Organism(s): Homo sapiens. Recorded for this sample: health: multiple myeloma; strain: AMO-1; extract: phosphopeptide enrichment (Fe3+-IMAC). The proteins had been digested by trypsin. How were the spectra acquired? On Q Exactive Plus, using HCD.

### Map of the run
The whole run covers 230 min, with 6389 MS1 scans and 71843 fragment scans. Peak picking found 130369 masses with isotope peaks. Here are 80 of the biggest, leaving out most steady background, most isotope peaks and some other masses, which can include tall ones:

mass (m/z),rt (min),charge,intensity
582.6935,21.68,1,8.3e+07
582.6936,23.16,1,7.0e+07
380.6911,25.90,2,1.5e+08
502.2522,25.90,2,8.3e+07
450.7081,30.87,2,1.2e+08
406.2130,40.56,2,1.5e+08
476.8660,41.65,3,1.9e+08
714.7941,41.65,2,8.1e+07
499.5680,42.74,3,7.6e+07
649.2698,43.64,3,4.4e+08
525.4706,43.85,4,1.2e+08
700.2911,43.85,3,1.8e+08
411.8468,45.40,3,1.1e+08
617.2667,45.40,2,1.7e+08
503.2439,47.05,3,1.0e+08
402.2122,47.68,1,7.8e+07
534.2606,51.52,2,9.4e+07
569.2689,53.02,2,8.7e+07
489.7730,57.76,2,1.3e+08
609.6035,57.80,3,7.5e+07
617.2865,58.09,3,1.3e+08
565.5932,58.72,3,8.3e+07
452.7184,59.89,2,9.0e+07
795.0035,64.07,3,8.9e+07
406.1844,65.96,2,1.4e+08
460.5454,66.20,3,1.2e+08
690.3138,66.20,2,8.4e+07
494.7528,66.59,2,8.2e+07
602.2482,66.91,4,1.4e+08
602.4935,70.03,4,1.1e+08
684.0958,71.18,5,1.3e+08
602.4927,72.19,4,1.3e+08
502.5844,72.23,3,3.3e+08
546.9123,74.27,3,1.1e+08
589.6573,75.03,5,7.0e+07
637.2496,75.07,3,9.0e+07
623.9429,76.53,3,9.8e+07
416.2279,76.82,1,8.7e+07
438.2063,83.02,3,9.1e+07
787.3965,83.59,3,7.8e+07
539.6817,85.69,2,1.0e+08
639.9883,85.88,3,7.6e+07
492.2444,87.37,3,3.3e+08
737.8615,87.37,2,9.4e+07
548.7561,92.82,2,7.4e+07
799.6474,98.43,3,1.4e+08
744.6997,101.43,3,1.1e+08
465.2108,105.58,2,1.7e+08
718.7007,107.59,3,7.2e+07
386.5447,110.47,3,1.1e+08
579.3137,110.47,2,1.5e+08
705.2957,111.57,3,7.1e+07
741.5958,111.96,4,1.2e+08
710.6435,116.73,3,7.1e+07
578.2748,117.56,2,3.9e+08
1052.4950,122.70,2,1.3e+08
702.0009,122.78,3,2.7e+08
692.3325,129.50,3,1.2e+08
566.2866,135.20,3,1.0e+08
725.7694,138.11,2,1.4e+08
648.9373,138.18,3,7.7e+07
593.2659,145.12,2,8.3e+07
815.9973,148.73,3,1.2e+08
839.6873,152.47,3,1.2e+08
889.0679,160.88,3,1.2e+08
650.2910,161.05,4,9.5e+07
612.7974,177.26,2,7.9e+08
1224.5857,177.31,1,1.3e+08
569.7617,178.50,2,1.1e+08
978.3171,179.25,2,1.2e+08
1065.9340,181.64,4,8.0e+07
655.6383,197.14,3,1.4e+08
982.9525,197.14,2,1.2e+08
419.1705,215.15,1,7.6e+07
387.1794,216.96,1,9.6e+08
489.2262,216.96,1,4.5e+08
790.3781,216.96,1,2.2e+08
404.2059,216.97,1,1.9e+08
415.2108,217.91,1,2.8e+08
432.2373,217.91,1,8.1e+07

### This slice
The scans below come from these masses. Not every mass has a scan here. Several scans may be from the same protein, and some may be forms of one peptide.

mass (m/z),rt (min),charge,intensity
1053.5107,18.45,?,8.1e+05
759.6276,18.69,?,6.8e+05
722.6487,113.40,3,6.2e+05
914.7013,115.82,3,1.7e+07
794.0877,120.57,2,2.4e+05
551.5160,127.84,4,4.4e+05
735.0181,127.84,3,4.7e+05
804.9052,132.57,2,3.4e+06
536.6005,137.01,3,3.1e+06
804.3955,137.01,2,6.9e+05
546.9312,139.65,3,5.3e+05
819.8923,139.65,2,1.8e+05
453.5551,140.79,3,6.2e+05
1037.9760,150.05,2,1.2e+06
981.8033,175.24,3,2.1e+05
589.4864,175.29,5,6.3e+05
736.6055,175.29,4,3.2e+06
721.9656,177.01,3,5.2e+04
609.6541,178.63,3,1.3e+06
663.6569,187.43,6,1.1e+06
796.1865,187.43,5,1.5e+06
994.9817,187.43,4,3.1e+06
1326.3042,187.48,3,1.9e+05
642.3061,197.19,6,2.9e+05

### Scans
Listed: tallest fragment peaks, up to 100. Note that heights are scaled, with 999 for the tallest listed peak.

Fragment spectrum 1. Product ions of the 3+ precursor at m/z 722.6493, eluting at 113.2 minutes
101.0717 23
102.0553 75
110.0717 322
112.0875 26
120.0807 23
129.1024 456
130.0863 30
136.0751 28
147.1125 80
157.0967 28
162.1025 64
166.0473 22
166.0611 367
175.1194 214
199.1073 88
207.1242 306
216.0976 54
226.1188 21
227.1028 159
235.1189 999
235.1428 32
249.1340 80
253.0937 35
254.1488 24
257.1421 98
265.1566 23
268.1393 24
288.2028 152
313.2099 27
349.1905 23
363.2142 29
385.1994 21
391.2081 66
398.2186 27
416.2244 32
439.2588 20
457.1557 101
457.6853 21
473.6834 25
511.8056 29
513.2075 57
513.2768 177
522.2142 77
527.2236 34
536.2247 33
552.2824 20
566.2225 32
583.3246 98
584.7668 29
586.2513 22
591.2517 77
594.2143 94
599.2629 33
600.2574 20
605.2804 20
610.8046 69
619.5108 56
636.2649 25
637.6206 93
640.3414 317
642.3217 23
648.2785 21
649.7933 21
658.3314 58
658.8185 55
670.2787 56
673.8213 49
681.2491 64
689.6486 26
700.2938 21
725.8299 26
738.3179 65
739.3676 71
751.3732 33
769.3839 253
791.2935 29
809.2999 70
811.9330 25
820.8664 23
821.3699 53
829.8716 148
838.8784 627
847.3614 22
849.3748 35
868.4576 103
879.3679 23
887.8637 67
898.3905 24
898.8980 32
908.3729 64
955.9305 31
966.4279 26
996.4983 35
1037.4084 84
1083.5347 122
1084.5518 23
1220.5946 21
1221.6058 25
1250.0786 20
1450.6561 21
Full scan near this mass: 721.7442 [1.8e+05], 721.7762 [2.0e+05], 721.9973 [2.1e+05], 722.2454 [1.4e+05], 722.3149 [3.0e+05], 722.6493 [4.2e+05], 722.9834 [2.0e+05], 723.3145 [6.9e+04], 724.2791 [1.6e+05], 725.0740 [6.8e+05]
Best candidate: GVPHPEDDHSQVEGPES[Phospho]LR via the M+1 peak
Confidence: 99%
Assignments: 175.1194: y(1) | 288.2028: y(2) | 738.3179: y(6) | 966.4279: y(8) | 887.8637: y(15)^2+ | 157.0967: b(2) | 254.1488: b(3) | 391.2081: b(4) | 847.3614: b(8) | 536.2247: b(10)^2+ | 600.2574: b(11)^2+ | 649.7933: b(12)^2+ | 583.3246: y(5)-H3PO4 | 640.3414: y(6)-H3PO4 | 769.3839: y(7)-H3PO4 | 385.1994: y(7)-H3PO4^2+ | 868.4576: y(8)-H3PO4 | 996.4983: y(9)-H3PO4 | 1083.5347: y(10)-H3PO4 | 1220.5946: y(11)-H3PO4 | 610.8046: y(11)-H3PO4^2+ | 1450.6561: y(13)-H3PO4 | 725.8299: y(13)-H3PO4^2+ | 838.8784: y(15)-H3PO4^2+ | 955.9305: y(17)-H3PO4^2+ | 527.2236: b(10)-H2O^2+ | 591.2517: b(11)-H2O^2+ | 129.1024: a(2) | 363.2142: a(4) | 689.6486: precursor-H3PO4^3+ | 199.1073: int PE-CO | 207.1242: int PH-CO | 216.0976: int SQ | 227.1028: int PE | 235.1189: int PH | 253.0937: int DH | 457.1557: int PEDD | 594.2143: int PEDDH | 681.2491: int PEDDHS | 101.0717: imm Q | 102.0553: imm E | 110.0717: imm H | 112.0875: imm R-NH3 | 1221.6058: y(11)-H3PO4 isotope

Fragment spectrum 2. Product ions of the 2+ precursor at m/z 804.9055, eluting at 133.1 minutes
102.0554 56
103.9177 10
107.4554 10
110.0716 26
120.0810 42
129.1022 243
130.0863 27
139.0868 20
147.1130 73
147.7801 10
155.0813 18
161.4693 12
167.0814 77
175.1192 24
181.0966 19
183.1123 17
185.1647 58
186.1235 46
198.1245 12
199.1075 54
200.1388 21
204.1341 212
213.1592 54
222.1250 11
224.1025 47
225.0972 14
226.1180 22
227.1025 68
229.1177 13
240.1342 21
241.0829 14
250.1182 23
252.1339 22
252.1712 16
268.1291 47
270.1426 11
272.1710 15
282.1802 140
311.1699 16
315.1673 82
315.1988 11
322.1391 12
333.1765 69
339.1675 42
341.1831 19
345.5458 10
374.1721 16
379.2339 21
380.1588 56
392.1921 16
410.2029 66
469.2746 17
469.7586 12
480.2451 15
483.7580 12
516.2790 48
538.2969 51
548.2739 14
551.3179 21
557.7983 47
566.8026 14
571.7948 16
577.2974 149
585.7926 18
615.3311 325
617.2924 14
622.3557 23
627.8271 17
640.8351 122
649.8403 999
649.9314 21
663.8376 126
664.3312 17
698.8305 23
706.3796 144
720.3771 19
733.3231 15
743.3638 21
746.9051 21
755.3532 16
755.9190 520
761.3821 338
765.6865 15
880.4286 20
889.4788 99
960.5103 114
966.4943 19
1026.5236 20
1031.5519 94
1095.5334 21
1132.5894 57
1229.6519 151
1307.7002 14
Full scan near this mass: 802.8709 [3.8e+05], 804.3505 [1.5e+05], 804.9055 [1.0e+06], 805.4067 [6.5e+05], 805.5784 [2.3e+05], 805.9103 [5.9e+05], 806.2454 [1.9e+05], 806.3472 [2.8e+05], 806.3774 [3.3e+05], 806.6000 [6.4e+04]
Best candidate: VLS[Phospho]PTAAKPSPFEGK
Confidence: 99%
Assignments: 147.1130: y(1) | 204.1341: y(2) | 333.1765: y(3) | 480.2451: y(4) | 577.2974: y(5) | 664.3312: y(6) | 761.3821: y(7) | 889.4788: y(8) | 960.5103: y(9) | 1031.5519: y(10) | 516.2790: y(10)^2+ | 1132.5894: y(11) | 566.8026: y(11)^2+ | 1229.6519: y(12) | 615.3311: y(12)^2+ | 698.8305: y(13)^2+ | 213.1592: b(2) | 380.1588: b(3) | 129.1022: y(1)-H2O | 130.0863: y(1)-NH3 | 186.1235: y(2)-H2O | 315.1673: y(3)-H2O | 557.7983: y(11)-H2O^2+ | 649.8403: y(13)-H3PO4^2+ | 706.3796: y(14)-H3PO4^2+ | 282.1802: b(3)-H3PO4 | 379.2339: b(4)-H3PO4 | 551.3179: b(6)-H3PO4 | 622.3557: b(7)-H3PO4 | 1307.7002: b(13)-H3PO4 | 185.1647: a(2) | 755.9190: precursor-H3PO4^2+ | 181.0966: int PT-H2O | 199.1075: int PT | 200.1388: int AK | 252.1339: int PTA-H2O | 270.1426: int PTA | 341.1831: int PTAA | 374.1721: int PFE | 469.2746: int PTAAK | 102.0554: imm E | 120.0810: imm F

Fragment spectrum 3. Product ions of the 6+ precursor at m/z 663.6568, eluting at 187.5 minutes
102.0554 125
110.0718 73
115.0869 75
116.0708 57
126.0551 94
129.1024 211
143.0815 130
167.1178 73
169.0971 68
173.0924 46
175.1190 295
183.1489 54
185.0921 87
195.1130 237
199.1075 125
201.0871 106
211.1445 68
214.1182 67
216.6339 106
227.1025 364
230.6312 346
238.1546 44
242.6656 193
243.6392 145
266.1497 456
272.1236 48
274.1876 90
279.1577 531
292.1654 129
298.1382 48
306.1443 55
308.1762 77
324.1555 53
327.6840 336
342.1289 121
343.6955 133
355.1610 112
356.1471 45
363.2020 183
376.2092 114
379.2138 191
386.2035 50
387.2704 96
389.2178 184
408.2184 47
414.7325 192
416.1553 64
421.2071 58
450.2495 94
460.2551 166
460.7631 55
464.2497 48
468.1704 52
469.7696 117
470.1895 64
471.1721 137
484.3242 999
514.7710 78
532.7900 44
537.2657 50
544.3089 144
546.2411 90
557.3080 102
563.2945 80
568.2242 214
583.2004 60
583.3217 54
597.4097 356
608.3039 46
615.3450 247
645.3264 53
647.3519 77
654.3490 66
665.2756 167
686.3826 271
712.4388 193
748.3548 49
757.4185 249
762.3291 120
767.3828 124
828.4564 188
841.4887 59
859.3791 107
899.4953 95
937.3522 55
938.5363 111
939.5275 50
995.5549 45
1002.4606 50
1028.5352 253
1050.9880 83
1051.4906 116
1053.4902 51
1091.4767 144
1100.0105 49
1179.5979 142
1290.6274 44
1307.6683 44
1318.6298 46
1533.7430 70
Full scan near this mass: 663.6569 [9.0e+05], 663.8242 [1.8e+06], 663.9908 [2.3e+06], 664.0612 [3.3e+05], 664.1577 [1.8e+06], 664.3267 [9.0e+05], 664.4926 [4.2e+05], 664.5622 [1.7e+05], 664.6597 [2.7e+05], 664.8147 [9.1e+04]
Best candidate: KTAATAAAAAAEPPAPPPPPPPEEDPEQDS[Phospho]GPEDLPLVR
Confidence: 99%
Assignments: 175.1190: y(1) | 274.1876: y(2) | 387.2704: y(3) | 484.3242: y(4) | 242.6656: y(4)^2+ | 597.4097: y(5) | 712.4388: y(6) | 938.5363: y(8) | 469.7696: y(8)^2+ | 995.5549: y(9) | 544.3089: b(6) | 615.3450: b(7) | 308.1762: b(7)^2+ | 686.3826: b(8) | 343.6955: b(8)^2+ | 757.4185: b(9) | 379.2138: b(9)^2+ | 828.4564: b(10) | 414.7325: b(10)^2+ | 899.4953: b(11) | 450.2495: b(11)^2+ | 1028.5352: b(12) | 514.7710: b(12)^2+ | 563.2945: b(13)^2+ | 460.7631: y(8)-H2O^2+ | 532.7900: y(10)-H3PO4^2+ | 1179.5979: y(11)-H3PO4 | 1307.6683: y(12)-H3PO4 | 1533.7430: y(14)-H3PO4 | 767.3828: y(14)-H3PO4^2+ | 1002.4606: y(18)-H3PO4^2+ | 1050.9880: y(19)-H3PO4^2+ | 1091.4767: y(19)-NH3^2+ | 115.0869: int AA-CO | 143.0815: int AA | 167.1178: int PP-CO | 169.0971: int PA | 173.0924: int TA | 183.1489: int LP-CO | 195.1130: int PP | 199.1075: int EP-CO | 201.0871: int AE | 211.1445: int LP | 214.1182: int AAA | 227.1025: int EP | 266.1497: int PPA | 272.1236: int AAE | 292.1654: int PPP | 298.1382: int AEP | 306.1443: int EPP-H2O | 324.1555: int EPP | 342.1289: int EDP | 355.1610: int PEQ | 356.1471: int PEE | 363.2020: int PPAP | 389.2178: int PPPP | 421.2071: int PPPE | 460.2551: int PPAPP | 470.1895: int DPEQ | 471.1721: int PEED | 557.3080: int PPAPPP | 568.2242: int PPEED | 583.3217: int PPPPPP | 665.2756: int PPPEED | 102.0554: imm E | 1051.4906: y(19)-H3PO4^2+ isotope

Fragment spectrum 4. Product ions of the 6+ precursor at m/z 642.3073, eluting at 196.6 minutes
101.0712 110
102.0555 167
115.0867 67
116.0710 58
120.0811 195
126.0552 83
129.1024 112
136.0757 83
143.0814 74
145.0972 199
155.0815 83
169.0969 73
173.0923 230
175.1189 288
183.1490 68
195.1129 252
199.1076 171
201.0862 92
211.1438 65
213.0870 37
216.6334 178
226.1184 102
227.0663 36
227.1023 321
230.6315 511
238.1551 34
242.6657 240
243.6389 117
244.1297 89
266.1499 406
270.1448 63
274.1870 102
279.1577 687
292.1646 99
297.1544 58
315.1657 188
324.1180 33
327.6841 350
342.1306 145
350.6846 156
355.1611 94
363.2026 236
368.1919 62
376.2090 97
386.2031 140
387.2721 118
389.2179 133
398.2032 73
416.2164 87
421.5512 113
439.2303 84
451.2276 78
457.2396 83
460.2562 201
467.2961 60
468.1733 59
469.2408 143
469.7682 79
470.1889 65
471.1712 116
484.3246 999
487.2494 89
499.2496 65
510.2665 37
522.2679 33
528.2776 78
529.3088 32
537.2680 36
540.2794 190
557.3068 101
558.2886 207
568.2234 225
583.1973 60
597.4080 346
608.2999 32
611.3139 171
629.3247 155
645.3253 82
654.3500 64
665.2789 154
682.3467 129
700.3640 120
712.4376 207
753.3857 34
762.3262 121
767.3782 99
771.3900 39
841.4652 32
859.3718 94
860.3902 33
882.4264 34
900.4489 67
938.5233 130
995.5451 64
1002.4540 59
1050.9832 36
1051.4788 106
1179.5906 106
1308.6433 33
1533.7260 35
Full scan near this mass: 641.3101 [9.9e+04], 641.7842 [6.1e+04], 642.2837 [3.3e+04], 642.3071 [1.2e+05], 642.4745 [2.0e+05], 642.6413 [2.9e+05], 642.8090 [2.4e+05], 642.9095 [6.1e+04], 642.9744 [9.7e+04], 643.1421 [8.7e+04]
Compared with scan 3, the neutral mass is about 128.10 Da lighter. Shared peaks include scan 3's y(3), y(4), y(4)^2+, y(5), y(6), y(8), y(8)^2+ and y(9). Moved by the same mass: scan 3's b(6) to 416.2164 (b(5) here), b(7) to 487.2494 (b(6) here), b(8) to 558.2886 (b(7) here), b(9) to 629.3247 (b(8) here), b(10) to 700.3640 (b(9) here).
Best candidate: TAATAAAAAAEPPAPPPPPPPEEDPEQDS[Phospho]GPEDLPLVR
Confidence: 98%
Assignments: 175.1189: y(1) | 274.1870: y(2) | 387.2721: y(3) | 484.3246: y(4) | 242.6657: y(4)^2+ | 597.4080: y(5) | 712.4376: y(6) | 841.4652: y(7) | 938.5233: y(8) | 469.7682: y(8)^2+ | 995.5451: y(9) | 173.0923: b(2) | 244.1297: b(3) | 416.2164: b(5) | 487.2494: b(6) | 558.2886: b(7) | 629.3247: b(8) | 700.3640: b(9) | 771.3900: b(10) | 900.4489: b(11) | 467.2961: y(4)-NH3 | 1179.5906: y(11)-H3PO4 | 767.3782: y(14)-H3PO4^2+ | 1002.4540: y(18)-H3PO4^2+ | 1050.9832: y(19)-H3PO4^2+ | 155.0815: b(2)-H2O | 226.1184: b(3)-H2O | 398.2032: b(5)-H2O | 469.2408: b(6)-H2O | 540.2794: b(7)-H2O | 611.3139: b(8)-H2O | 682.3467: b(9)-H2O | 753.3857: b(10)-H2O | 882.4264: b(11)-H2O | 145.0972: a(2) | 266.1499: int PPA | 292.1646: int PPP | 315.1657: int AATA | 324.1180: int EDP-H2O | 342.1306: int EDP | 355.1611: int PEQ | 363.2026: int PPAP | 389.2179: int PPPP | 460.2562: int PPAPP | 470.1889: int DPEQ | 471.1712: int PEED | 557.3068: int PPAPPP | 568.2234: int PPEED | 665.2789: int PPPEED | 101.0712: imm Q | 102.0555: imm E

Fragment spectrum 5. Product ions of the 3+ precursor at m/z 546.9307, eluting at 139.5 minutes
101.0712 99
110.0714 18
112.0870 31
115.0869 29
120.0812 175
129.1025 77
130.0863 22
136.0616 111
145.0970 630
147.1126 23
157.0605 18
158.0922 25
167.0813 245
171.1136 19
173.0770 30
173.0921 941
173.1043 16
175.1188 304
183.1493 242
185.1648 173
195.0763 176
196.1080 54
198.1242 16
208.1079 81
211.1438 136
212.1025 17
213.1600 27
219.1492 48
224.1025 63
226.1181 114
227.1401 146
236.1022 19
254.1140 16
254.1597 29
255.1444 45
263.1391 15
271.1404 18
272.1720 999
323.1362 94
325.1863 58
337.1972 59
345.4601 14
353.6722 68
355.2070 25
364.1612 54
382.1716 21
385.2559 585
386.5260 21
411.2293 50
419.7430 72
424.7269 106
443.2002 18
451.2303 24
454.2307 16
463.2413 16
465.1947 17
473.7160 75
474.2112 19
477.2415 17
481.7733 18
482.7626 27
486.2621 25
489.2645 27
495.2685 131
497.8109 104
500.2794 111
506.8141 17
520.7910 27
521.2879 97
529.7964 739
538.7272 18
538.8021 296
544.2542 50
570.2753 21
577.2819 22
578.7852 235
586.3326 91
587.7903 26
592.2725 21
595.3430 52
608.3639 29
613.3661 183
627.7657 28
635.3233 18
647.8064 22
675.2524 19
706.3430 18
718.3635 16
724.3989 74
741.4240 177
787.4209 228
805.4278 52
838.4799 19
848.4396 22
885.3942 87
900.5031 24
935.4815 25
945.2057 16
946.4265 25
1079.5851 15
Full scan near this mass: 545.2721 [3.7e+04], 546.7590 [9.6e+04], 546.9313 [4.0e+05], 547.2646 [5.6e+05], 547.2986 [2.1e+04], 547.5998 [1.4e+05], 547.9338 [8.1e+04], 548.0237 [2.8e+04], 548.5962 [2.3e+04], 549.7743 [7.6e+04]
Best candidate: TAVIPINGS[Phospho]PRT[Phospho]PR
Confidence: 99%
Assignments: 175.1188: y(1) | 272.1720: y(2) | 706.3430: y(5) | 353.6722: y(5)^2+ | 627.7657: y(10)^2+ | 173.0921: b(2) | 158.0922: y(1)-NH3 | 254.1597: y(2)-H2O | 255.1444: y(2)-NH3 | 355.2070: y(3)-H3PO4 | 608.3639: y(5)-H3PO4 | 946.4265: y(8)-H3PO4 | 473.7160: y(8)-H3PO4^2+ | 578.7852: y(10)-H3PO4^2+ | 635.3233: b(12)-H3PO4^2+ | 145.0970: a(2) | 325.1863: int PIN | 112.0870: imm R-NH3

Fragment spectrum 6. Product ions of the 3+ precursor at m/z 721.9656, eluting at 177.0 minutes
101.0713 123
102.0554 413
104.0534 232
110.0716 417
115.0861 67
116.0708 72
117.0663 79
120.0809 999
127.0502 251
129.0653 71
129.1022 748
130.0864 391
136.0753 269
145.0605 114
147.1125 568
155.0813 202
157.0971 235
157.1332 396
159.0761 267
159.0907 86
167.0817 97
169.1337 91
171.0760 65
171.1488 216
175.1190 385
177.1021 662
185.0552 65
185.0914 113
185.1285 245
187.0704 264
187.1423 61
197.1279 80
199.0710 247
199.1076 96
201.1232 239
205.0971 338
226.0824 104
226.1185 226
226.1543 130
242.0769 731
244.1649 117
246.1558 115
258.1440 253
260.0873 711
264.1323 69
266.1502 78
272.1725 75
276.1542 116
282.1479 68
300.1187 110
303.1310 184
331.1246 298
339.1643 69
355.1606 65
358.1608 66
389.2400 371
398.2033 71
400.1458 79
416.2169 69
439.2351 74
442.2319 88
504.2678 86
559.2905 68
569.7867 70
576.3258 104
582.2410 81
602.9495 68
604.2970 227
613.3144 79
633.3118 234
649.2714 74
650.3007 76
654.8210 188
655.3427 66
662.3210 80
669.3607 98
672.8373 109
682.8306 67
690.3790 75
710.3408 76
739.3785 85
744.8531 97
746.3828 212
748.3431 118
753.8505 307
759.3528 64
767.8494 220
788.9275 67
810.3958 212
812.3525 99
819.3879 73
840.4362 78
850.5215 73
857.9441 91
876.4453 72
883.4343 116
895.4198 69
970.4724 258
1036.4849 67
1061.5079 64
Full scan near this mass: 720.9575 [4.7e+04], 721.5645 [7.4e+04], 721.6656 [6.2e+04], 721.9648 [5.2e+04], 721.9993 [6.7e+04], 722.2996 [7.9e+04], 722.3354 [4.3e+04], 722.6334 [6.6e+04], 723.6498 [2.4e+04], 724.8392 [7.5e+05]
Best candidate: GSDALS[Phospho]ETSS[Phospho]VSHIEDLEK
Confidence: 50%
Other possibilities: GSDALSET[Phospho]SS[Phospho]VSHIEDLEK (confidence 15%); GSDALSETS[Phospho]S[Phospho]VSHIEDLEK (confidence 10%); GSDALS[Phospho]ETS[Phospho]SVSHIEDLEK (confidence 10%)
Assignments (best match): 147.1125: y(1) | 276.1542: y(2) | 389.2400: y(3) | 504.2678: y(4) | 633.3118: y(5) | 746.3828: y(6) | 883.4343: y(7) | 442.2319: y(7)^2+ | 970.4724: y(8) | 145.0605: b(2) | 260.0873: b(3) | 331.1246: b(4) | 129.1022: y(1)-H2O | 130.0864: y(1)-NH3 | 258.1440: y(2)-H2O | 569.7867: y(10)-H3PO4^2+ | 613.3144: y(11)-H3PO4^2+ | 127.0502: b(2)-H2O | 242.0769: b(3)-H2O | 117.0663: a(2) | 303.1310: a(4) | 358.1608: int IED | 102.0554: imm E | 110.0716: imm H

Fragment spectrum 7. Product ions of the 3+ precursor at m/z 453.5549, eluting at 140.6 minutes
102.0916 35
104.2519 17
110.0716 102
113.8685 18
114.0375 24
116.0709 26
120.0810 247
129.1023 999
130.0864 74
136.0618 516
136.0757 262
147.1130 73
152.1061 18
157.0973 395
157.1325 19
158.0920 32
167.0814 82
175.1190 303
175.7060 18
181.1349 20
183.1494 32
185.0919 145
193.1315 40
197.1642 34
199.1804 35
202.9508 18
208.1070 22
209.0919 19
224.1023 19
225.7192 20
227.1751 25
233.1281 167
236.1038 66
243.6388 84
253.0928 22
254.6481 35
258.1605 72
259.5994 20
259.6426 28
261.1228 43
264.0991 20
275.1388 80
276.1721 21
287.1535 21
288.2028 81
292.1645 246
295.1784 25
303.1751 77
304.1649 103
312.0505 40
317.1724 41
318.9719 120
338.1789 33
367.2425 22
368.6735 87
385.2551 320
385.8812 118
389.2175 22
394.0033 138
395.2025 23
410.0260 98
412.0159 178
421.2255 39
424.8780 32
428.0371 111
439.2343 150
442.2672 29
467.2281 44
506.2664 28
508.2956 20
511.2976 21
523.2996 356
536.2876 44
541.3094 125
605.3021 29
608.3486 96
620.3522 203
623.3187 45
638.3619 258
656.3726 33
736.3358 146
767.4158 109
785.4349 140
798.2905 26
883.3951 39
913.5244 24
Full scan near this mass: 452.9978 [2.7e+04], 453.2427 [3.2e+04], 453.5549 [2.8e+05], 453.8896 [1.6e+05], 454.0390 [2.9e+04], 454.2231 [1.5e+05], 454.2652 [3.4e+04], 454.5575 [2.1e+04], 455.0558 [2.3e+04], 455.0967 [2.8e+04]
Best candidate: SPYKFPSS[Phospho]PLR
Confidence: 65%
Other possibilities: SPYKFPS[Phospho]SPLR (confidence 30%)
Assignments (best match): 175.1190: y(1) | 288.2028: y(2) | 385.2551: y(3) | 193.1315: y(3)^2+ | 736.3358: y(6) | 368.6735: y(6)^2+ | 185.0919: b(2) | 623.3187: b(5) | 158.0920: y(1)-NH3 | 367.2425: y(3)-H2O | 541.3094: y(5)-H3PO4 | 638.3619: y(6)-H3PO4 | 785.4349: y(7)-H3PO4 | 913.5244: y(8)-H3PO4 | 167.0814: b(2)-H2O | 605.3021: b(5)-H2O | 395.2025: b(7)-H2O^2+ | 157.0973: a(2) | 389.2175: int PYK | 439.2343: int YKF | 536.2876: int PYKF | 120.0810: imm F | 136.0757: imm Y

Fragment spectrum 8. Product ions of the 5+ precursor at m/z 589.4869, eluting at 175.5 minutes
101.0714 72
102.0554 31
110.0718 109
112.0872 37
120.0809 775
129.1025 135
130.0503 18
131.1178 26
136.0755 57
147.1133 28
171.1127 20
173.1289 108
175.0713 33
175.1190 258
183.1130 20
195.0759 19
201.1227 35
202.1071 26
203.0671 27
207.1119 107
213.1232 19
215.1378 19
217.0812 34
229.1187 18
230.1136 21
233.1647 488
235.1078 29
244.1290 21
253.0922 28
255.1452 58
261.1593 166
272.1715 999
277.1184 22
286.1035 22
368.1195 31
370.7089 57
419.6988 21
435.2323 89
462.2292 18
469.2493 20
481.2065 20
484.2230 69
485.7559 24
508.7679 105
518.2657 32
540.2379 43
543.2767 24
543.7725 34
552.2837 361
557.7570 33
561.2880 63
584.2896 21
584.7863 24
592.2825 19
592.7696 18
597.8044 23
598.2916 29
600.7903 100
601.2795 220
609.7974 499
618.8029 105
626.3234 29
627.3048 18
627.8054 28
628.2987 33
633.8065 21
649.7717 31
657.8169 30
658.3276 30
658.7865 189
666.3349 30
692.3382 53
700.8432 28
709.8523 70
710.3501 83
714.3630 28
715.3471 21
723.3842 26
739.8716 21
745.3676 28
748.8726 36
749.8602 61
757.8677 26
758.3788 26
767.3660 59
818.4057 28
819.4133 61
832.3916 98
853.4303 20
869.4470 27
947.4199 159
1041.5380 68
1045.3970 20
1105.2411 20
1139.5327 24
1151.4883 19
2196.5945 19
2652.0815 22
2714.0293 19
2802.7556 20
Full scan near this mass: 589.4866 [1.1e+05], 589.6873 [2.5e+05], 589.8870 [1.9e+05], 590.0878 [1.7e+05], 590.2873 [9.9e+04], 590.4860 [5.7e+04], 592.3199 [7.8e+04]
Best candidate: LFLDHDKTLQTDSIDSFETQRT[Phospho]PR
Confidence: 85%
Other possibilities: LFLDHDKTLQTDSIDSFET[Phospho]QRTPR (confidence 15%)
Assignments (best match): 175.1190: y(1) | 272.1715: y(2) | 419.6988: y(6)^2+ | 484.2230: y(7)^2+ | 557.7570: y(8)^2+ | 601.2795: y(9)^2+ | 658.7865: y(10)^2+ | 261.1593: b(2) | 626.3234: b(5) | 869.4470: b(7) | 435.2323: b(7)^2+ | 485.7559: b(8)^2+ | 714.3630: b(12)^2+ | 757.8677: b(13)^2+ | 543.2767: b(14)^3+ | 255.1452: y(2)-NH3 | 370.7089: y(6)-H3PO4^2+ | 508.7679: y(8)-H3PO4^2+ | 552.2837: y(9)-H3PO4^2+ | 592.7696: y(9)-NH3^2+ | 609.7974: y(10)-H3PO4^2+ | 649.7717: y(10)-H2O^2+ | 666.3349: y(11)-H3PO4^2+ | 709.8523: y(12)-H3PO4^2+ | 767.3660: y(13)-H3PO4^2+ | 597.8044: b(10)-NH3^2+ | 748.8726: b(13)-H2O^2+ | 233.1647: a(2) | 173.1289: int SI-CO | 175.0713: int DS-CO | 183.1130: int SI-H2O | 201.1227: int SI | 203.0671: int DS | 207.1119: int SF-CO | 215.1378: int TL | 217.0812: int TD | 229.1187: int LD | 230.1136: int QT | 235.1078: int SF | 244.1290: int DK | 253.0922: int DH | 277.1184: int FE | 368.1195: int DHD | 481.2065: int LDHD | 101.0714: imm Q | 102.0554: imm E | 110.0718: imm H | 112.0872: imm R-NH3 | 120.0809: imm F | 710.3501: y(12)-H3PO4^2+ isotope

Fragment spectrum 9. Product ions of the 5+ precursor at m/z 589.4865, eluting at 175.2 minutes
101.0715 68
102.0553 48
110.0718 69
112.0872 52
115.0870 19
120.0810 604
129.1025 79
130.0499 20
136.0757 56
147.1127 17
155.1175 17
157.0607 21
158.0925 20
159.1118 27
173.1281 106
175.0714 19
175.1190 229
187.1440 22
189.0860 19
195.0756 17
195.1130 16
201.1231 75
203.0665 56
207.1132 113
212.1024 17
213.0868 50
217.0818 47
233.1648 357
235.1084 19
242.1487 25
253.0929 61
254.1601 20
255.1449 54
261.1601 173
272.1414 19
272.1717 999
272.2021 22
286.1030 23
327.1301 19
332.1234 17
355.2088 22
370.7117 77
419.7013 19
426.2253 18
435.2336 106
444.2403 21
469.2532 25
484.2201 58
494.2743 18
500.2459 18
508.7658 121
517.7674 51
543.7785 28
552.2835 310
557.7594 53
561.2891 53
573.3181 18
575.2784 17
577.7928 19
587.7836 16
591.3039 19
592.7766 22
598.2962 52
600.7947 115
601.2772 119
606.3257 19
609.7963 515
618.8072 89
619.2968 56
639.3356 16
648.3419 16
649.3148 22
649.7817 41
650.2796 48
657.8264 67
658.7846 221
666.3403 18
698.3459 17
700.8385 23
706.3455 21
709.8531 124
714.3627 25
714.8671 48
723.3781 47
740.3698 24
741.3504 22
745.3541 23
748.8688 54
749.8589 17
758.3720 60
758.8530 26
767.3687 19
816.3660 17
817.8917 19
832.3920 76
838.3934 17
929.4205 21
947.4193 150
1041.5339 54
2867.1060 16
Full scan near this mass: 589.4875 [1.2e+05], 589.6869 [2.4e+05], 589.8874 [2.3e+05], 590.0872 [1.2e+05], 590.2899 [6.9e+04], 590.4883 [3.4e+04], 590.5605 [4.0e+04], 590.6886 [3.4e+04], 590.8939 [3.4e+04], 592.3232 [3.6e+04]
The same precursor as scan 8 and at about the same time. Recurring here: that scan's b(12)^2+, y(1), y(2), y(6)^2+, y(7)^2+, y(8)^2+, y(9)^2+ and y(10)^2+.
Best candidate: LFLDHDKTLQTDSIDSFETQRT[Phospho]PR
Confidence: 90%
Other possibilities: LFLDHDKTLQTDSIDSFET[Phospho]QRTPR (confidence 5%)
Assignments (best match): 175.1190: y(1) | 272.1717: y(2) | 838.3934: y(6) | 419.7013: y(6)^2+ | 484.2201: y(7)^2+ | 557.7594: y(8)^2+ | 601.2772: y(9)^2+ | 658.7846: y(10)^2+ | 758.8530: y(12)^2+ | 816.3660: y(13)^2+ | 261.1601: b(2) | 741.3504: b(6) | 435.2336: b(7)^2+ | 606.3257: b(10)^2+ | 714.3627: b(12)^2+ | 158.0925: y(1)-NH3 | 254.1601: y(2)-H2O | 255.1449: y(2)-NH3 | 355.2088: y(3)-H3PO4 | 370.7117: y(6)-H3PO4^2+ | 508.7658: y(8)-H3PO4^2+ | 552.2835: y(9)-H3PO4^2+ | 609.7963: y(10)-H3PO4^2+ | 649.7817: y(10)-H2O^2+ | 650.2796: y(10)-NH3^2+ | 666.3403: y(11)-H3PO4^2+ | 709.8531: y(12)-H3PO4^2+ | 767.3687: y(13)-H3PO4^2+ | 817.8917: y(14)-H3PO4^2+ | 426.2253: b(7)-H2O^2+ | 648.3419: b(11)-NH3^2+ | 748.8688: b(13)-H2O^2+ | 233.1648: a(2) | 173.1281: int SI-CO | 175.0714: int DS-CO | 189.0860: int TD-CO | 201.1231: int SI | 203.0665: int DS | 207.1132: int SF-CO | 217.0818: int TD | 235.1084: int SF | 242.1487: int LQ | 253.0929: int DH | 101.0715: imm Q | 102.0553: imm E | 110.0718: imm H | 112.0872: imm R-NH3 | 120.0810: imm F

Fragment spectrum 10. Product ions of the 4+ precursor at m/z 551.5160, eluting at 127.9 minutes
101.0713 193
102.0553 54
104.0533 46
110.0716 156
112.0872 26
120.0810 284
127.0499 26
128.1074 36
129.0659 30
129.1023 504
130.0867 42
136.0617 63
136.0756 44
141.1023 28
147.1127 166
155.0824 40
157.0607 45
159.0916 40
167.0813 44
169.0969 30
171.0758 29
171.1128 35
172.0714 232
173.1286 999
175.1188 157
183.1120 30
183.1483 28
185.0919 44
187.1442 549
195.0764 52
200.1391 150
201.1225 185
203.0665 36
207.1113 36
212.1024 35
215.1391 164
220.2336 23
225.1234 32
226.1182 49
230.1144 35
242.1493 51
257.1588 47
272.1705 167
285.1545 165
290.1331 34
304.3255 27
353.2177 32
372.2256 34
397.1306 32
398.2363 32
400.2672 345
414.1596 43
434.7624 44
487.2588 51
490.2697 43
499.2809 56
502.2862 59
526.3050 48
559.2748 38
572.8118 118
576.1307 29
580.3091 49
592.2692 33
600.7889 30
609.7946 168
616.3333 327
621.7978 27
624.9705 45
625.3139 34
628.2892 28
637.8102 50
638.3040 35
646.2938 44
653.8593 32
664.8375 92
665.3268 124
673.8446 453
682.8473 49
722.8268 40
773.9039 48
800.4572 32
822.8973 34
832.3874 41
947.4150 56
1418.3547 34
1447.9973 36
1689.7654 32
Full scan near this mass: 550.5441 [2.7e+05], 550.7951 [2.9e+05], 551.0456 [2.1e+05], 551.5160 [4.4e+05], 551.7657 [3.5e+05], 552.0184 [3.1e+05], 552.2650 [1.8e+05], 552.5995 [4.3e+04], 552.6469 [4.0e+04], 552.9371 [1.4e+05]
Best candidate: TLQTDSIDSFETQRT[Phospho]PRK
Confidence: 85%
Other possibilities: TLQTDSIDSFET[Phospho]QRTPRK (confidence 15%)
Assignments (best match): 147.1127: y(1) | 400.2672: y(3) | 621.7978: y(9)^2+ | 665.3268: y(10)^2+ | 722.8268: y(11)^2+ | 822.8973: y(13)^2+ | 215.1391: b(2) | 559.2748: b(5) | 646.2938: b(6) | 129.1023: y(1)-H2O | 130.0867: y(1)-NH3 | 434.7624: y(7)-H3PO4^2+ | 499.2809: y(8)-H3PO4^2+ | 572.8118: y(9)-H3PO4^2+ | 616.3333: y(10)-H3PO4^2+ | 673.8446: y(11)-H3PO4^2+ | 773.9039: y(13)-H3PO4^2+ | 628.2892: b(6)-H2O | 187.1442: a(2) | 101.0713: imm Q | 102.0553: imm E | 112.0872: imm R-NH3 | 120.0810: imm F

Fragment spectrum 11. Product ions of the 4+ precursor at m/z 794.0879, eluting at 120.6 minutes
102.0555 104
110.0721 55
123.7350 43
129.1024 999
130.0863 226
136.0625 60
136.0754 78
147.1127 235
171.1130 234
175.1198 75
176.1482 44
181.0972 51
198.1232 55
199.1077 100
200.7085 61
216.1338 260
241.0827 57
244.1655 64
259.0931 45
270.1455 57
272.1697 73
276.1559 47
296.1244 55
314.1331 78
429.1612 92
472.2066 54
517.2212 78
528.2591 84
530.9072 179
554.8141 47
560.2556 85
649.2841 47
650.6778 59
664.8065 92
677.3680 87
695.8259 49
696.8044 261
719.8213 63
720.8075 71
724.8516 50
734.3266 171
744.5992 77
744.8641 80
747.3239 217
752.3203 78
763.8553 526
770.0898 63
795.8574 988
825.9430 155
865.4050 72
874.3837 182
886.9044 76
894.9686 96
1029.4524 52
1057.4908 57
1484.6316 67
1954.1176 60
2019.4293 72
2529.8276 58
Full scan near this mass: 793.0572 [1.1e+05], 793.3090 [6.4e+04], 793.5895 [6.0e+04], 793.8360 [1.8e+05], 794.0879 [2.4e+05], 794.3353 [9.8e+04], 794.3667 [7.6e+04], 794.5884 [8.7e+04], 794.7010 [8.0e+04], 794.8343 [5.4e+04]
Best candidate: SKEGDVEEPTDDS[Phospho]LPTTGDAGGREPM[Oxidation]EEK via the M+1 peak
Confidence: 80%
Other possibilities: SKEGDVEEPT[Phospho]DDSLPTTGDAGGREPM[Oxidation]EEK via the M+1 peak (confidence 5%)
Assignments (best match): 147.1127: y(1) | 276.1559: y(2) | 649.2841: y(5) | 560.2556: y(10)^2+ | 696.8044: y(13)^2+ | 747.3239: y(14)^2+ | 795.8574: y(15)^2+ | 530.9072: y(15)^3+ | 216.1338: b(2) | 517.2212: b(5) | 874.3837: b(8) | 129.1024: y(1)-H2O | 130.0863: y(1)-NH3 | 528.2591: y(10)-CH4SO^2+ | 664.8065: y(13)-CH4SO^2+ | 763.8553: y(15)-CH4SO^2+ | 886.9044: y(17)-H3PO4^2+ | 198.1232: b(2)-H2O | 199.1077: b(2)-NH3 | 1484.6316: b(14)-H3PO4 | 241.0827: int EE-H2O | 259.0931: int EE | 296.1244: int PTD-H2O | 314.1331: int PTD | 429.1612: int PTDD | 472.2066: int PTTGD | 102.0555: imm E

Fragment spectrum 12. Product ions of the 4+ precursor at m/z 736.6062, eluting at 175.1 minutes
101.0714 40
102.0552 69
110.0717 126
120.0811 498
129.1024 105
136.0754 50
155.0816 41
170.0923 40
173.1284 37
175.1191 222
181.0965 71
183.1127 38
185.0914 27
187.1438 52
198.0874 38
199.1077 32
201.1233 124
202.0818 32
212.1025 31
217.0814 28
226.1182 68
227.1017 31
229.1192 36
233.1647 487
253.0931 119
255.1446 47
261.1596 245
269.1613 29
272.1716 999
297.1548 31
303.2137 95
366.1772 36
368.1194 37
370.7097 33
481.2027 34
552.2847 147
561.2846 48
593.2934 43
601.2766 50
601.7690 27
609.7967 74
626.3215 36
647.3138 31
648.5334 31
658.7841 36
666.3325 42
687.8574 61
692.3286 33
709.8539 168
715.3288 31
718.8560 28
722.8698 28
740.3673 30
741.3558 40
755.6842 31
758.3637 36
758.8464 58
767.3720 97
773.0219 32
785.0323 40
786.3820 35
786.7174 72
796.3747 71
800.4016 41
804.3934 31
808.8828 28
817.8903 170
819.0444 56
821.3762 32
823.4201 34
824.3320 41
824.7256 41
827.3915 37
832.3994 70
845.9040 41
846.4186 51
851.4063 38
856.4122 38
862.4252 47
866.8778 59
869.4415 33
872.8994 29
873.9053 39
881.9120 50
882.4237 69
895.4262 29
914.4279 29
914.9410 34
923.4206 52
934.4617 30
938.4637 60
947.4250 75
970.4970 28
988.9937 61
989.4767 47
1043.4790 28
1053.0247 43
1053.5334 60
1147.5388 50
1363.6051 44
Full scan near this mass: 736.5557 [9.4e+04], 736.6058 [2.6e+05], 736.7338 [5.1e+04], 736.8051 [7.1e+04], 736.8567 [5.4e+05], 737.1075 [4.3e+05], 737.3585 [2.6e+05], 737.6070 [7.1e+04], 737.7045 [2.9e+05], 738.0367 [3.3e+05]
Same neutral mass as scan 9, at another charge and at about the same time. The peaks in common include scan 9's b(2), b(6), y(1), y(2), y(9)^2+, y(10)^2+ and y(12)^2+.
Best candidate: LFLDHDKTLQTDSIDSFETQRT[Phospho]PR
Confidence: 80%
Other possibilities: LFLDHDKTLQTDSIDS[Phospho]FETQRTPR (confidence 10%); LFLDHDKTLQTDSIDSFET[Phospho]QRTPR (confidence 5%)
Assignments (best match): 175.1191: y(1) | 272.1716: y(2) | 601.2766: y(9)^2+ | 658.7841: y(10)^2+ | 715.3288: y(11)^2+ | 758.8464: y(12)^2+ | 866.8778: y(14)^2+ | 692.3286: y(17)^3+ | 819.0444: y(20)^3+ | 261.1596: b(2) | 626.3215: b(5) | 741.3558: b(6) | 869.4415: b(7) | 970.4970: b(8) | 988.9937: b(17)^2+ | 255.1446: y(2)-NH3 | 821.3762: y(6)-NH3 | 370.7097: y(6)-H3PO4^2+ | 552.2847: y(9)-H3PO4^2+ | 609.7967: y(10)-H3PO4^2+ | 666.3325: y(11)-H3PO4^2+ | 709.8539: y(12)-H3PO4^2+ | 767.3720: y(13)-H3PO4^2+ | 817.8903: y(14)-H3PO4^2+ | 881.9120: y(15)-H3PO4^2+ | 938.4637: y(16)-H3PO4^2+ | 1053.0247: y(18)-H3PO4^2+ | 233.1647: a(2) | 173.1284: int SI-CO | 183.1127: int SI-H2O | 201.1233: int SI | 217.0814: int TD | 229.1192: int LD | 253.0931: int DH | 366.1772: int LDH | 368.1194: int DHD | 481.2027: int LDHD | 101.0714: imm Q | 102.0552: imm E | 110.0717: imm H | 120.0811: imm F | 1053.5334: y(18)-H3PO4^2+ isotope

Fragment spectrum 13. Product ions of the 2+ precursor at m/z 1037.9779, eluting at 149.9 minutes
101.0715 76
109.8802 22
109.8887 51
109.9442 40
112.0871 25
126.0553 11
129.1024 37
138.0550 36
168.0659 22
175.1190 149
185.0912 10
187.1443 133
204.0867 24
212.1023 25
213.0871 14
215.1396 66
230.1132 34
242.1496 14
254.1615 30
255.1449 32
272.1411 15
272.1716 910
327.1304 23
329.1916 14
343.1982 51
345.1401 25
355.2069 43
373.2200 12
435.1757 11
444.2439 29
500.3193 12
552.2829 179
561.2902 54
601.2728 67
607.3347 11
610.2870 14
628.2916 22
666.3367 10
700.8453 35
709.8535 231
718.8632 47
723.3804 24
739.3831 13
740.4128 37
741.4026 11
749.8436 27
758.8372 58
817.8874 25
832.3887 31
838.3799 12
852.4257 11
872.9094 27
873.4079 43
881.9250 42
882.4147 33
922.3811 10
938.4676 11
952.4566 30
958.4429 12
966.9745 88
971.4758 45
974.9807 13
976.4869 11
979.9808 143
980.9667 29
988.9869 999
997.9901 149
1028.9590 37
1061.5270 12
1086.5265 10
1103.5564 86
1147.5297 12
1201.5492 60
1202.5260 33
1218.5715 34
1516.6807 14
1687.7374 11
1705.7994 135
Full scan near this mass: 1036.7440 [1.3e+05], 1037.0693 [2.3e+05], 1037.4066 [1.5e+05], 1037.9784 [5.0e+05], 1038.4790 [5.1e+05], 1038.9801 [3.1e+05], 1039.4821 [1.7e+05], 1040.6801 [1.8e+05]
Relative to scan 10, the neutral mass is about 128.09 Da lighter. Recurring here: that scan's b(2). Moved by the same mass, divided by the ion's charge: scan 10's y(3) to 272.1716 (y(2) here), y(10)^2+ to 601.2728 (y(9)^2+ here), y(13)^2+ to 758.8372 (y(12)^2+ here).
Best candidate: TLQTDSIDSFETQRT[Phospho]PR
Confidence: 55%
Other possibilities: TLQTDSIDS[Phospho]FETQRTPR (confidence 30%); TLQTDSIDSFET[Phospho]QRTPR (confidence 10%)
Assignments (best match): 175.1190: y(1) | 272.1716: y(2) | 1201.5492: y(9) | 601.2728: y(9)^2+ | 1516.6807: y(12) | 758.8372: y(12)^2+ | 215.1396: b(2) | 343.1982: b(3) | 444.2439: b(4) | 254.1615: y(2)-H2O | 255.1449: y(2)-NH3 | 355.2069: y(3)-H3PO4 | 435.1757: y(3)-H2O | 740.4128: y(6)-H3PO4 | 1103.5564: y(9)-H3PO4 | 552.2829: y(9)-H3PO4^2+ | 666.3367: y(11)-H3PO4^2+ | 709.8535: y(12)-H3PO4^2+ | 749.8436: y(12)-H2O^2+ | 817.8874: y(14)-H3PO4^2+ | 881.9250: y(15)-H3PO4^2+ | 938.4676: y(16)-H3PO4^2+ | 628.2916: b(6)-H2O | 1705.7994: b(15)-H3PO4 | 187.1443: a(2) | 988.9869: precursor-H3PO4^2+ | 212.1023: int QT-H2O | 230.1132: int QT | 242.1496: int LQ | 327.1304: int QTD-H2O | 345.1401: int QTD | 101.0715: imm Q | 112.0871: imm R-NH3

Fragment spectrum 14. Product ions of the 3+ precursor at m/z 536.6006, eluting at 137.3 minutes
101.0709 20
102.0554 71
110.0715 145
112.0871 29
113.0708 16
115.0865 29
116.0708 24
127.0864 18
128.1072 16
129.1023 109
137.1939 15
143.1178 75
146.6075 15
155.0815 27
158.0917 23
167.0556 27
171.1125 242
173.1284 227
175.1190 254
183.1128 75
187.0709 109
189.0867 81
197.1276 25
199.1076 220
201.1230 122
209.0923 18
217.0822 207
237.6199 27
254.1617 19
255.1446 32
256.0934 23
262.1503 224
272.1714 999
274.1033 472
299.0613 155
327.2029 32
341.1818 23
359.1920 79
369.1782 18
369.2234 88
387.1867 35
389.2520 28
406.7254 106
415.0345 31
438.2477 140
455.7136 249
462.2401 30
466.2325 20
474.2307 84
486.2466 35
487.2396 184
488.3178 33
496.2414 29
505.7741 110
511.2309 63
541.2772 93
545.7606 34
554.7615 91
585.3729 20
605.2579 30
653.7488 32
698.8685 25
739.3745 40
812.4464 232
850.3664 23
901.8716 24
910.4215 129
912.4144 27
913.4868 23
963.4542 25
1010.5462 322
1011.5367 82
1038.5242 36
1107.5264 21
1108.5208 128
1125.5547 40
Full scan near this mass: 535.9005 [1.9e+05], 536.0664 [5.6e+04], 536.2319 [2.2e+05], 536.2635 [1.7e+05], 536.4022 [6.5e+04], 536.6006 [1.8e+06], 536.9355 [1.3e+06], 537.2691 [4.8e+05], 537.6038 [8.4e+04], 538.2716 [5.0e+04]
Best candidate: ISEGLPTPTKMT[Phospho]PR
Confidence: 90%
Other possibilities: ISEGLPTPT[Phospho]KMTPR (confidence 10%)
Assignments (best match): 175.1190: y(1) | 272.1714: y(2) | 910.4215: y(7) | 455.7136: y(7)^2+ | 1108.5208: y(9) | 554.7615: y(9)^2+ | 201.1230: b(2) | 387.1867: b(4) | 158.0917: y(1)-NH3 | 254.1617: y(2)-H2O | 255.1446: y(2)-NH3 | 486.2466: y(4)-H3PO4 | 812.4464: y(7)-H3PO4 | 406.7254: y(7)-H3PO4^2+ | 913.4868: y(8)-H3PO4 | 1010.5462: y(9)-H3PO4 | 505.7741: y(9)-H3PO4^2+ | 545.7606: y(9)-H2O^2+ | 698.8685: y(13)-H3PO4^2+ | 183.1128: b(2)-H2O | 369.1782: b(4)-H2O | 173.1284: a(2) | 359.1920: a(4) | 143.1178: int GL-CO | 171.1125: int GL | 187.0709: int EG | 189.0867: int SE-CO | 199.1076: int PT | 217.0822: int SE | 256.0934: int SEG-H2O | 274.1033: int SEG | 327.2029: int PTK | 102.0554: imm E | 112.0871: imm R-NH3

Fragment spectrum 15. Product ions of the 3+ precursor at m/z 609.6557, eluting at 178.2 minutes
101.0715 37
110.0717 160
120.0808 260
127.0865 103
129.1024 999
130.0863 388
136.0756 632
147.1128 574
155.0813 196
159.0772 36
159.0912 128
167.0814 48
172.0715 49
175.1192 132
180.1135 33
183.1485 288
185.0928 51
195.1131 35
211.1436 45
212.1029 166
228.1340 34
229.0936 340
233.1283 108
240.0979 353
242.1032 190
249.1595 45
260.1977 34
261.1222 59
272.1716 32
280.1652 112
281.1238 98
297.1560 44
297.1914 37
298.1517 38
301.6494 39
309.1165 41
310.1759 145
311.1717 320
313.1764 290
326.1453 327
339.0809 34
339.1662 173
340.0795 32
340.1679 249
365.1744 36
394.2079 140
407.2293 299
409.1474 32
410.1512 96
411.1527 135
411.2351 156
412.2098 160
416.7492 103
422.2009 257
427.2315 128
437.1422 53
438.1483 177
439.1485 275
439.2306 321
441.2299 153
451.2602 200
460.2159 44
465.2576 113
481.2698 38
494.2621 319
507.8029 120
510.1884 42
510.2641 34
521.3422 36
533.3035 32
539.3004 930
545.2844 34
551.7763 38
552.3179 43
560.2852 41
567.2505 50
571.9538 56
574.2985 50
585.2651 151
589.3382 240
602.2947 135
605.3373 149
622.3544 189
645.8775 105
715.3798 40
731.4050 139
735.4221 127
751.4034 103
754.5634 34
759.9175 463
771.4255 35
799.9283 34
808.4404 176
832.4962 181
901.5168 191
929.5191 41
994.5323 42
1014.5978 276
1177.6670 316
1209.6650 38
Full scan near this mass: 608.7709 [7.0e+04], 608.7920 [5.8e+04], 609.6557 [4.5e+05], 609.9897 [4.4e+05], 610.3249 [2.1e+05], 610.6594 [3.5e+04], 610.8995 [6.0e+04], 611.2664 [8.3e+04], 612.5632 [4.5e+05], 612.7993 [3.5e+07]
Best candidate: IPGGNIYIS[Phospho]PLKSPYK
Confidence: 99%
Assignments: 147.1128: y(1) | 310.1759: y(2) | 407.2293: y(3) | 494.2621: y(4) | 622.3544: y(5) | 832.4962: y(7) | 416.7492: y(7)^2+ | 211.1436: b(2) | 439.2306: b(5) | 552.3179: b(6) | 715.3798: b(7) | 129.1024: y(1)-H2O | 130.0863: y(1)-NH3 | 605.3373: y(5)-NH3 | 901.5168: y(8)-H3PO4 | 451.2602: y(8)-H3PO4^2+ | 1014.5978: y(9)-H3PO4 | 507.8029: y(9)-H3PO4^2+ | 1177.6670: y(10)-H3PO4 | 589.3382: y(10)-H3PO4^2+ | 645.8775: y(11)-H3PO4^2+ | 731.4050: y(13)-H3PO4^2+ | 759.9175: y(14)-H3PO4^2+ | 808.4404: y(15)-H3PO4^2+ | 422.2009: b(5)-NH3 | 994.5323: b(10)-H3PO4 | 183.1485: a(2) | 411.2351: a(5) | 127.0865: int PG-CO | 155.0813: int PG | 167.0814: int SP-H2O | 172.0715: int GN | 185.0928: int SP | 212.1029: int PGG | 228.1340: int NI | 229.0936: int GGN | 233.1283: int PY-CO | 261.1222: int PY | 326.1453: int PGGN | 602.2947: int PGGNIY | 136.0756: imm Y

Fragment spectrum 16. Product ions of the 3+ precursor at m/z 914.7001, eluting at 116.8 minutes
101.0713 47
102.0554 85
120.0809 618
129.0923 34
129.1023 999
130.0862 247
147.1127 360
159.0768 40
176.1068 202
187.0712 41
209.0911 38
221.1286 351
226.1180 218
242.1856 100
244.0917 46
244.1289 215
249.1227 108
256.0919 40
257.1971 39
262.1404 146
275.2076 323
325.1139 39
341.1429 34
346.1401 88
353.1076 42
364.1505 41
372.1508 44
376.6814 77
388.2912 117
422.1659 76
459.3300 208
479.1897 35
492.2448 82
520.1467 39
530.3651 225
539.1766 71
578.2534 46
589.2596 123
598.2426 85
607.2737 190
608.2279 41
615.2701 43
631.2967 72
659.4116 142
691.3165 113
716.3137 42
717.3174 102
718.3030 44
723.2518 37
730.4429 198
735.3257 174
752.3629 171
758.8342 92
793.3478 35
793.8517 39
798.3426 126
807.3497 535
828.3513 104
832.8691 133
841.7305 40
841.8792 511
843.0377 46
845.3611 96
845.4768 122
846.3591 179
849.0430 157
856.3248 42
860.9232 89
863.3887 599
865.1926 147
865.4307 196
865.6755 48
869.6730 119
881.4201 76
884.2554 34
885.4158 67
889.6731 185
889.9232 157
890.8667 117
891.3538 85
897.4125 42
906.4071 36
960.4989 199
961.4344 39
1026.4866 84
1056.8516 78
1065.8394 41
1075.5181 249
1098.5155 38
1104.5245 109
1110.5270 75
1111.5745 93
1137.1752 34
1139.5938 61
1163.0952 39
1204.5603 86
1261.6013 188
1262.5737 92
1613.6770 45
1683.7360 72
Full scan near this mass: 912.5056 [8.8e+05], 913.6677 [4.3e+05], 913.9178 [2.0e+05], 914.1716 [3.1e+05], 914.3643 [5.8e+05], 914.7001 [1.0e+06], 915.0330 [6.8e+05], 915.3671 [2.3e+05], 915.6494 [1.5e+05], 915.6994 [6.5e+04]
Best candidate: unassigned

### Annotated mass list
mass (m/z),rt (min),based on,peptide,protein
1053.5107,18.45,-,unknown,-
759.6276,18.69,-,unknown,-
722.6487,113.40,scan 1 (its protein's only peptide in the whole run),GVPHPEDDHSQVEGPES[Phospho]LR via the M+1 peak,PDXDC1 (rests on one peptide)
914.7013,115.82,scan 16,unknown,-
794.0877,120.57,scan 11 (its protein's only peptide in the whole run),SKEGDVEEPTDDS[Phospho]LPTTGDAGGREPM[Oxidation]EEK via the M+1 peak (site uncertain),GTF3C4 (rests on one peptide)
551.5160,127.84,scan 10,TLQTDSIDSFETQRT[Phospho]PRK (site uncertain),RB1
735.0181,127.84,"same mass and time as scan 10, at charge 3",TLQTDSIDSFETQRT[Phospho]PRK (site uncertain),RB1
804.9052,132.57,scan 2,VLS[Phospho]PTAAKPSPFEGK,PPP1R10
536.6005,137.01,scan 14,ISEGLPTPTKMT[Phospho]PR (site uncertain),RB1
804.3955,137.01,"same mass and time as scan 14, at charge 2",ISEGLPTPTKMT[Phospho]PR (site uncertain),RB1
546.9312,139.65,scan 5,TAVIPINGS[Phospho]PRT[Phospho]PR,RB1
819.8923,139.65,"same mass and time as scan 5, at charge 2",TAVIPINGS[Phospho]PRT[Phospho]PR,RB1
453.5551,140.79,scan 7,SPYKFPSS[Phospho]PLR (site uncertain),RB1
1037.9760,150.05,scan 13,TLQTDSIDSFETQRT[Phospho]PR (site uncertain),RB1
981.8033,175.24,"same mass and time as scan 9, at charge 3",LFLDHDKTLQTDSIDSFETQRT[Phospho]PR (site uncertain),RB1
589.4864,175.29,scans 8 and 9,LFLDHDKTLQTDSIDSFETQRT[Phospho]PR (site uncertain),RB1
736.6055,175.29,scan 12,LFLDHDKTLQTDSIDSFETQRT[Phospho]PR (site uncertain),RB1
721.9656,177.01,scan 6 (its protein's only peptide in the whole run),GSDALS[Phospho]ETSS[Phospho]VSHIEDLEK (site uncertain),PDXDC1 (rests on one peptide)
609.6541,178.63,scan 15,IPGGNIYIS[Phospho]PLKSPYK,RB1
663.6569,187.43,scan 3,KTAATAAAAAAEPPAPPPPPPPEEDPEQDS[Phospho]GPEDLPLVR,RB1
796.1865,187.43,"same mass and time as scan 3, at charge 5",KTAATAAAAAAEPPAPPPPPPPEEDPEQDS[Phospho]GPEDLPLVR,RB1
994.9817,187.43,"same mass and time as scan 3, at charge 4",KTAATAAAAAAEPPAPPPPPPPEEDPEQDS[Phospho]GPEDLPLVR,RB1
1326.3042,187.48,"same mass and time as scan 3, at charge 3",KTAATAAAAAAEPPAPPPPPPPEEDPEQDS[Phospho]GPEDLPLVR,RB1
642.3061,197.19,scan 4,TAATAAAAAAEPPAPPPPPPPEEDPEQDS[Phospho]GPEDLPLVR,RB1

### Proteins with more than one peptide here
- Scans 1 and 6: 2 peptides of Pyridoxal-dependent decarboxylase domain-containing protein 1 (PDXDC1, Q6P996). These scans cover residues 713-731 and 770-788 of its 788 residues.
- Scans 3, 4, 5, 7, 8, 9, 10, 12, 13, 14 and 15: 9 peptides of Retinoblastoma-associated protein (RB1, P06400). These scans cover residues 8-46, 241-254, 335-359 and 788-828 of its 928 residues.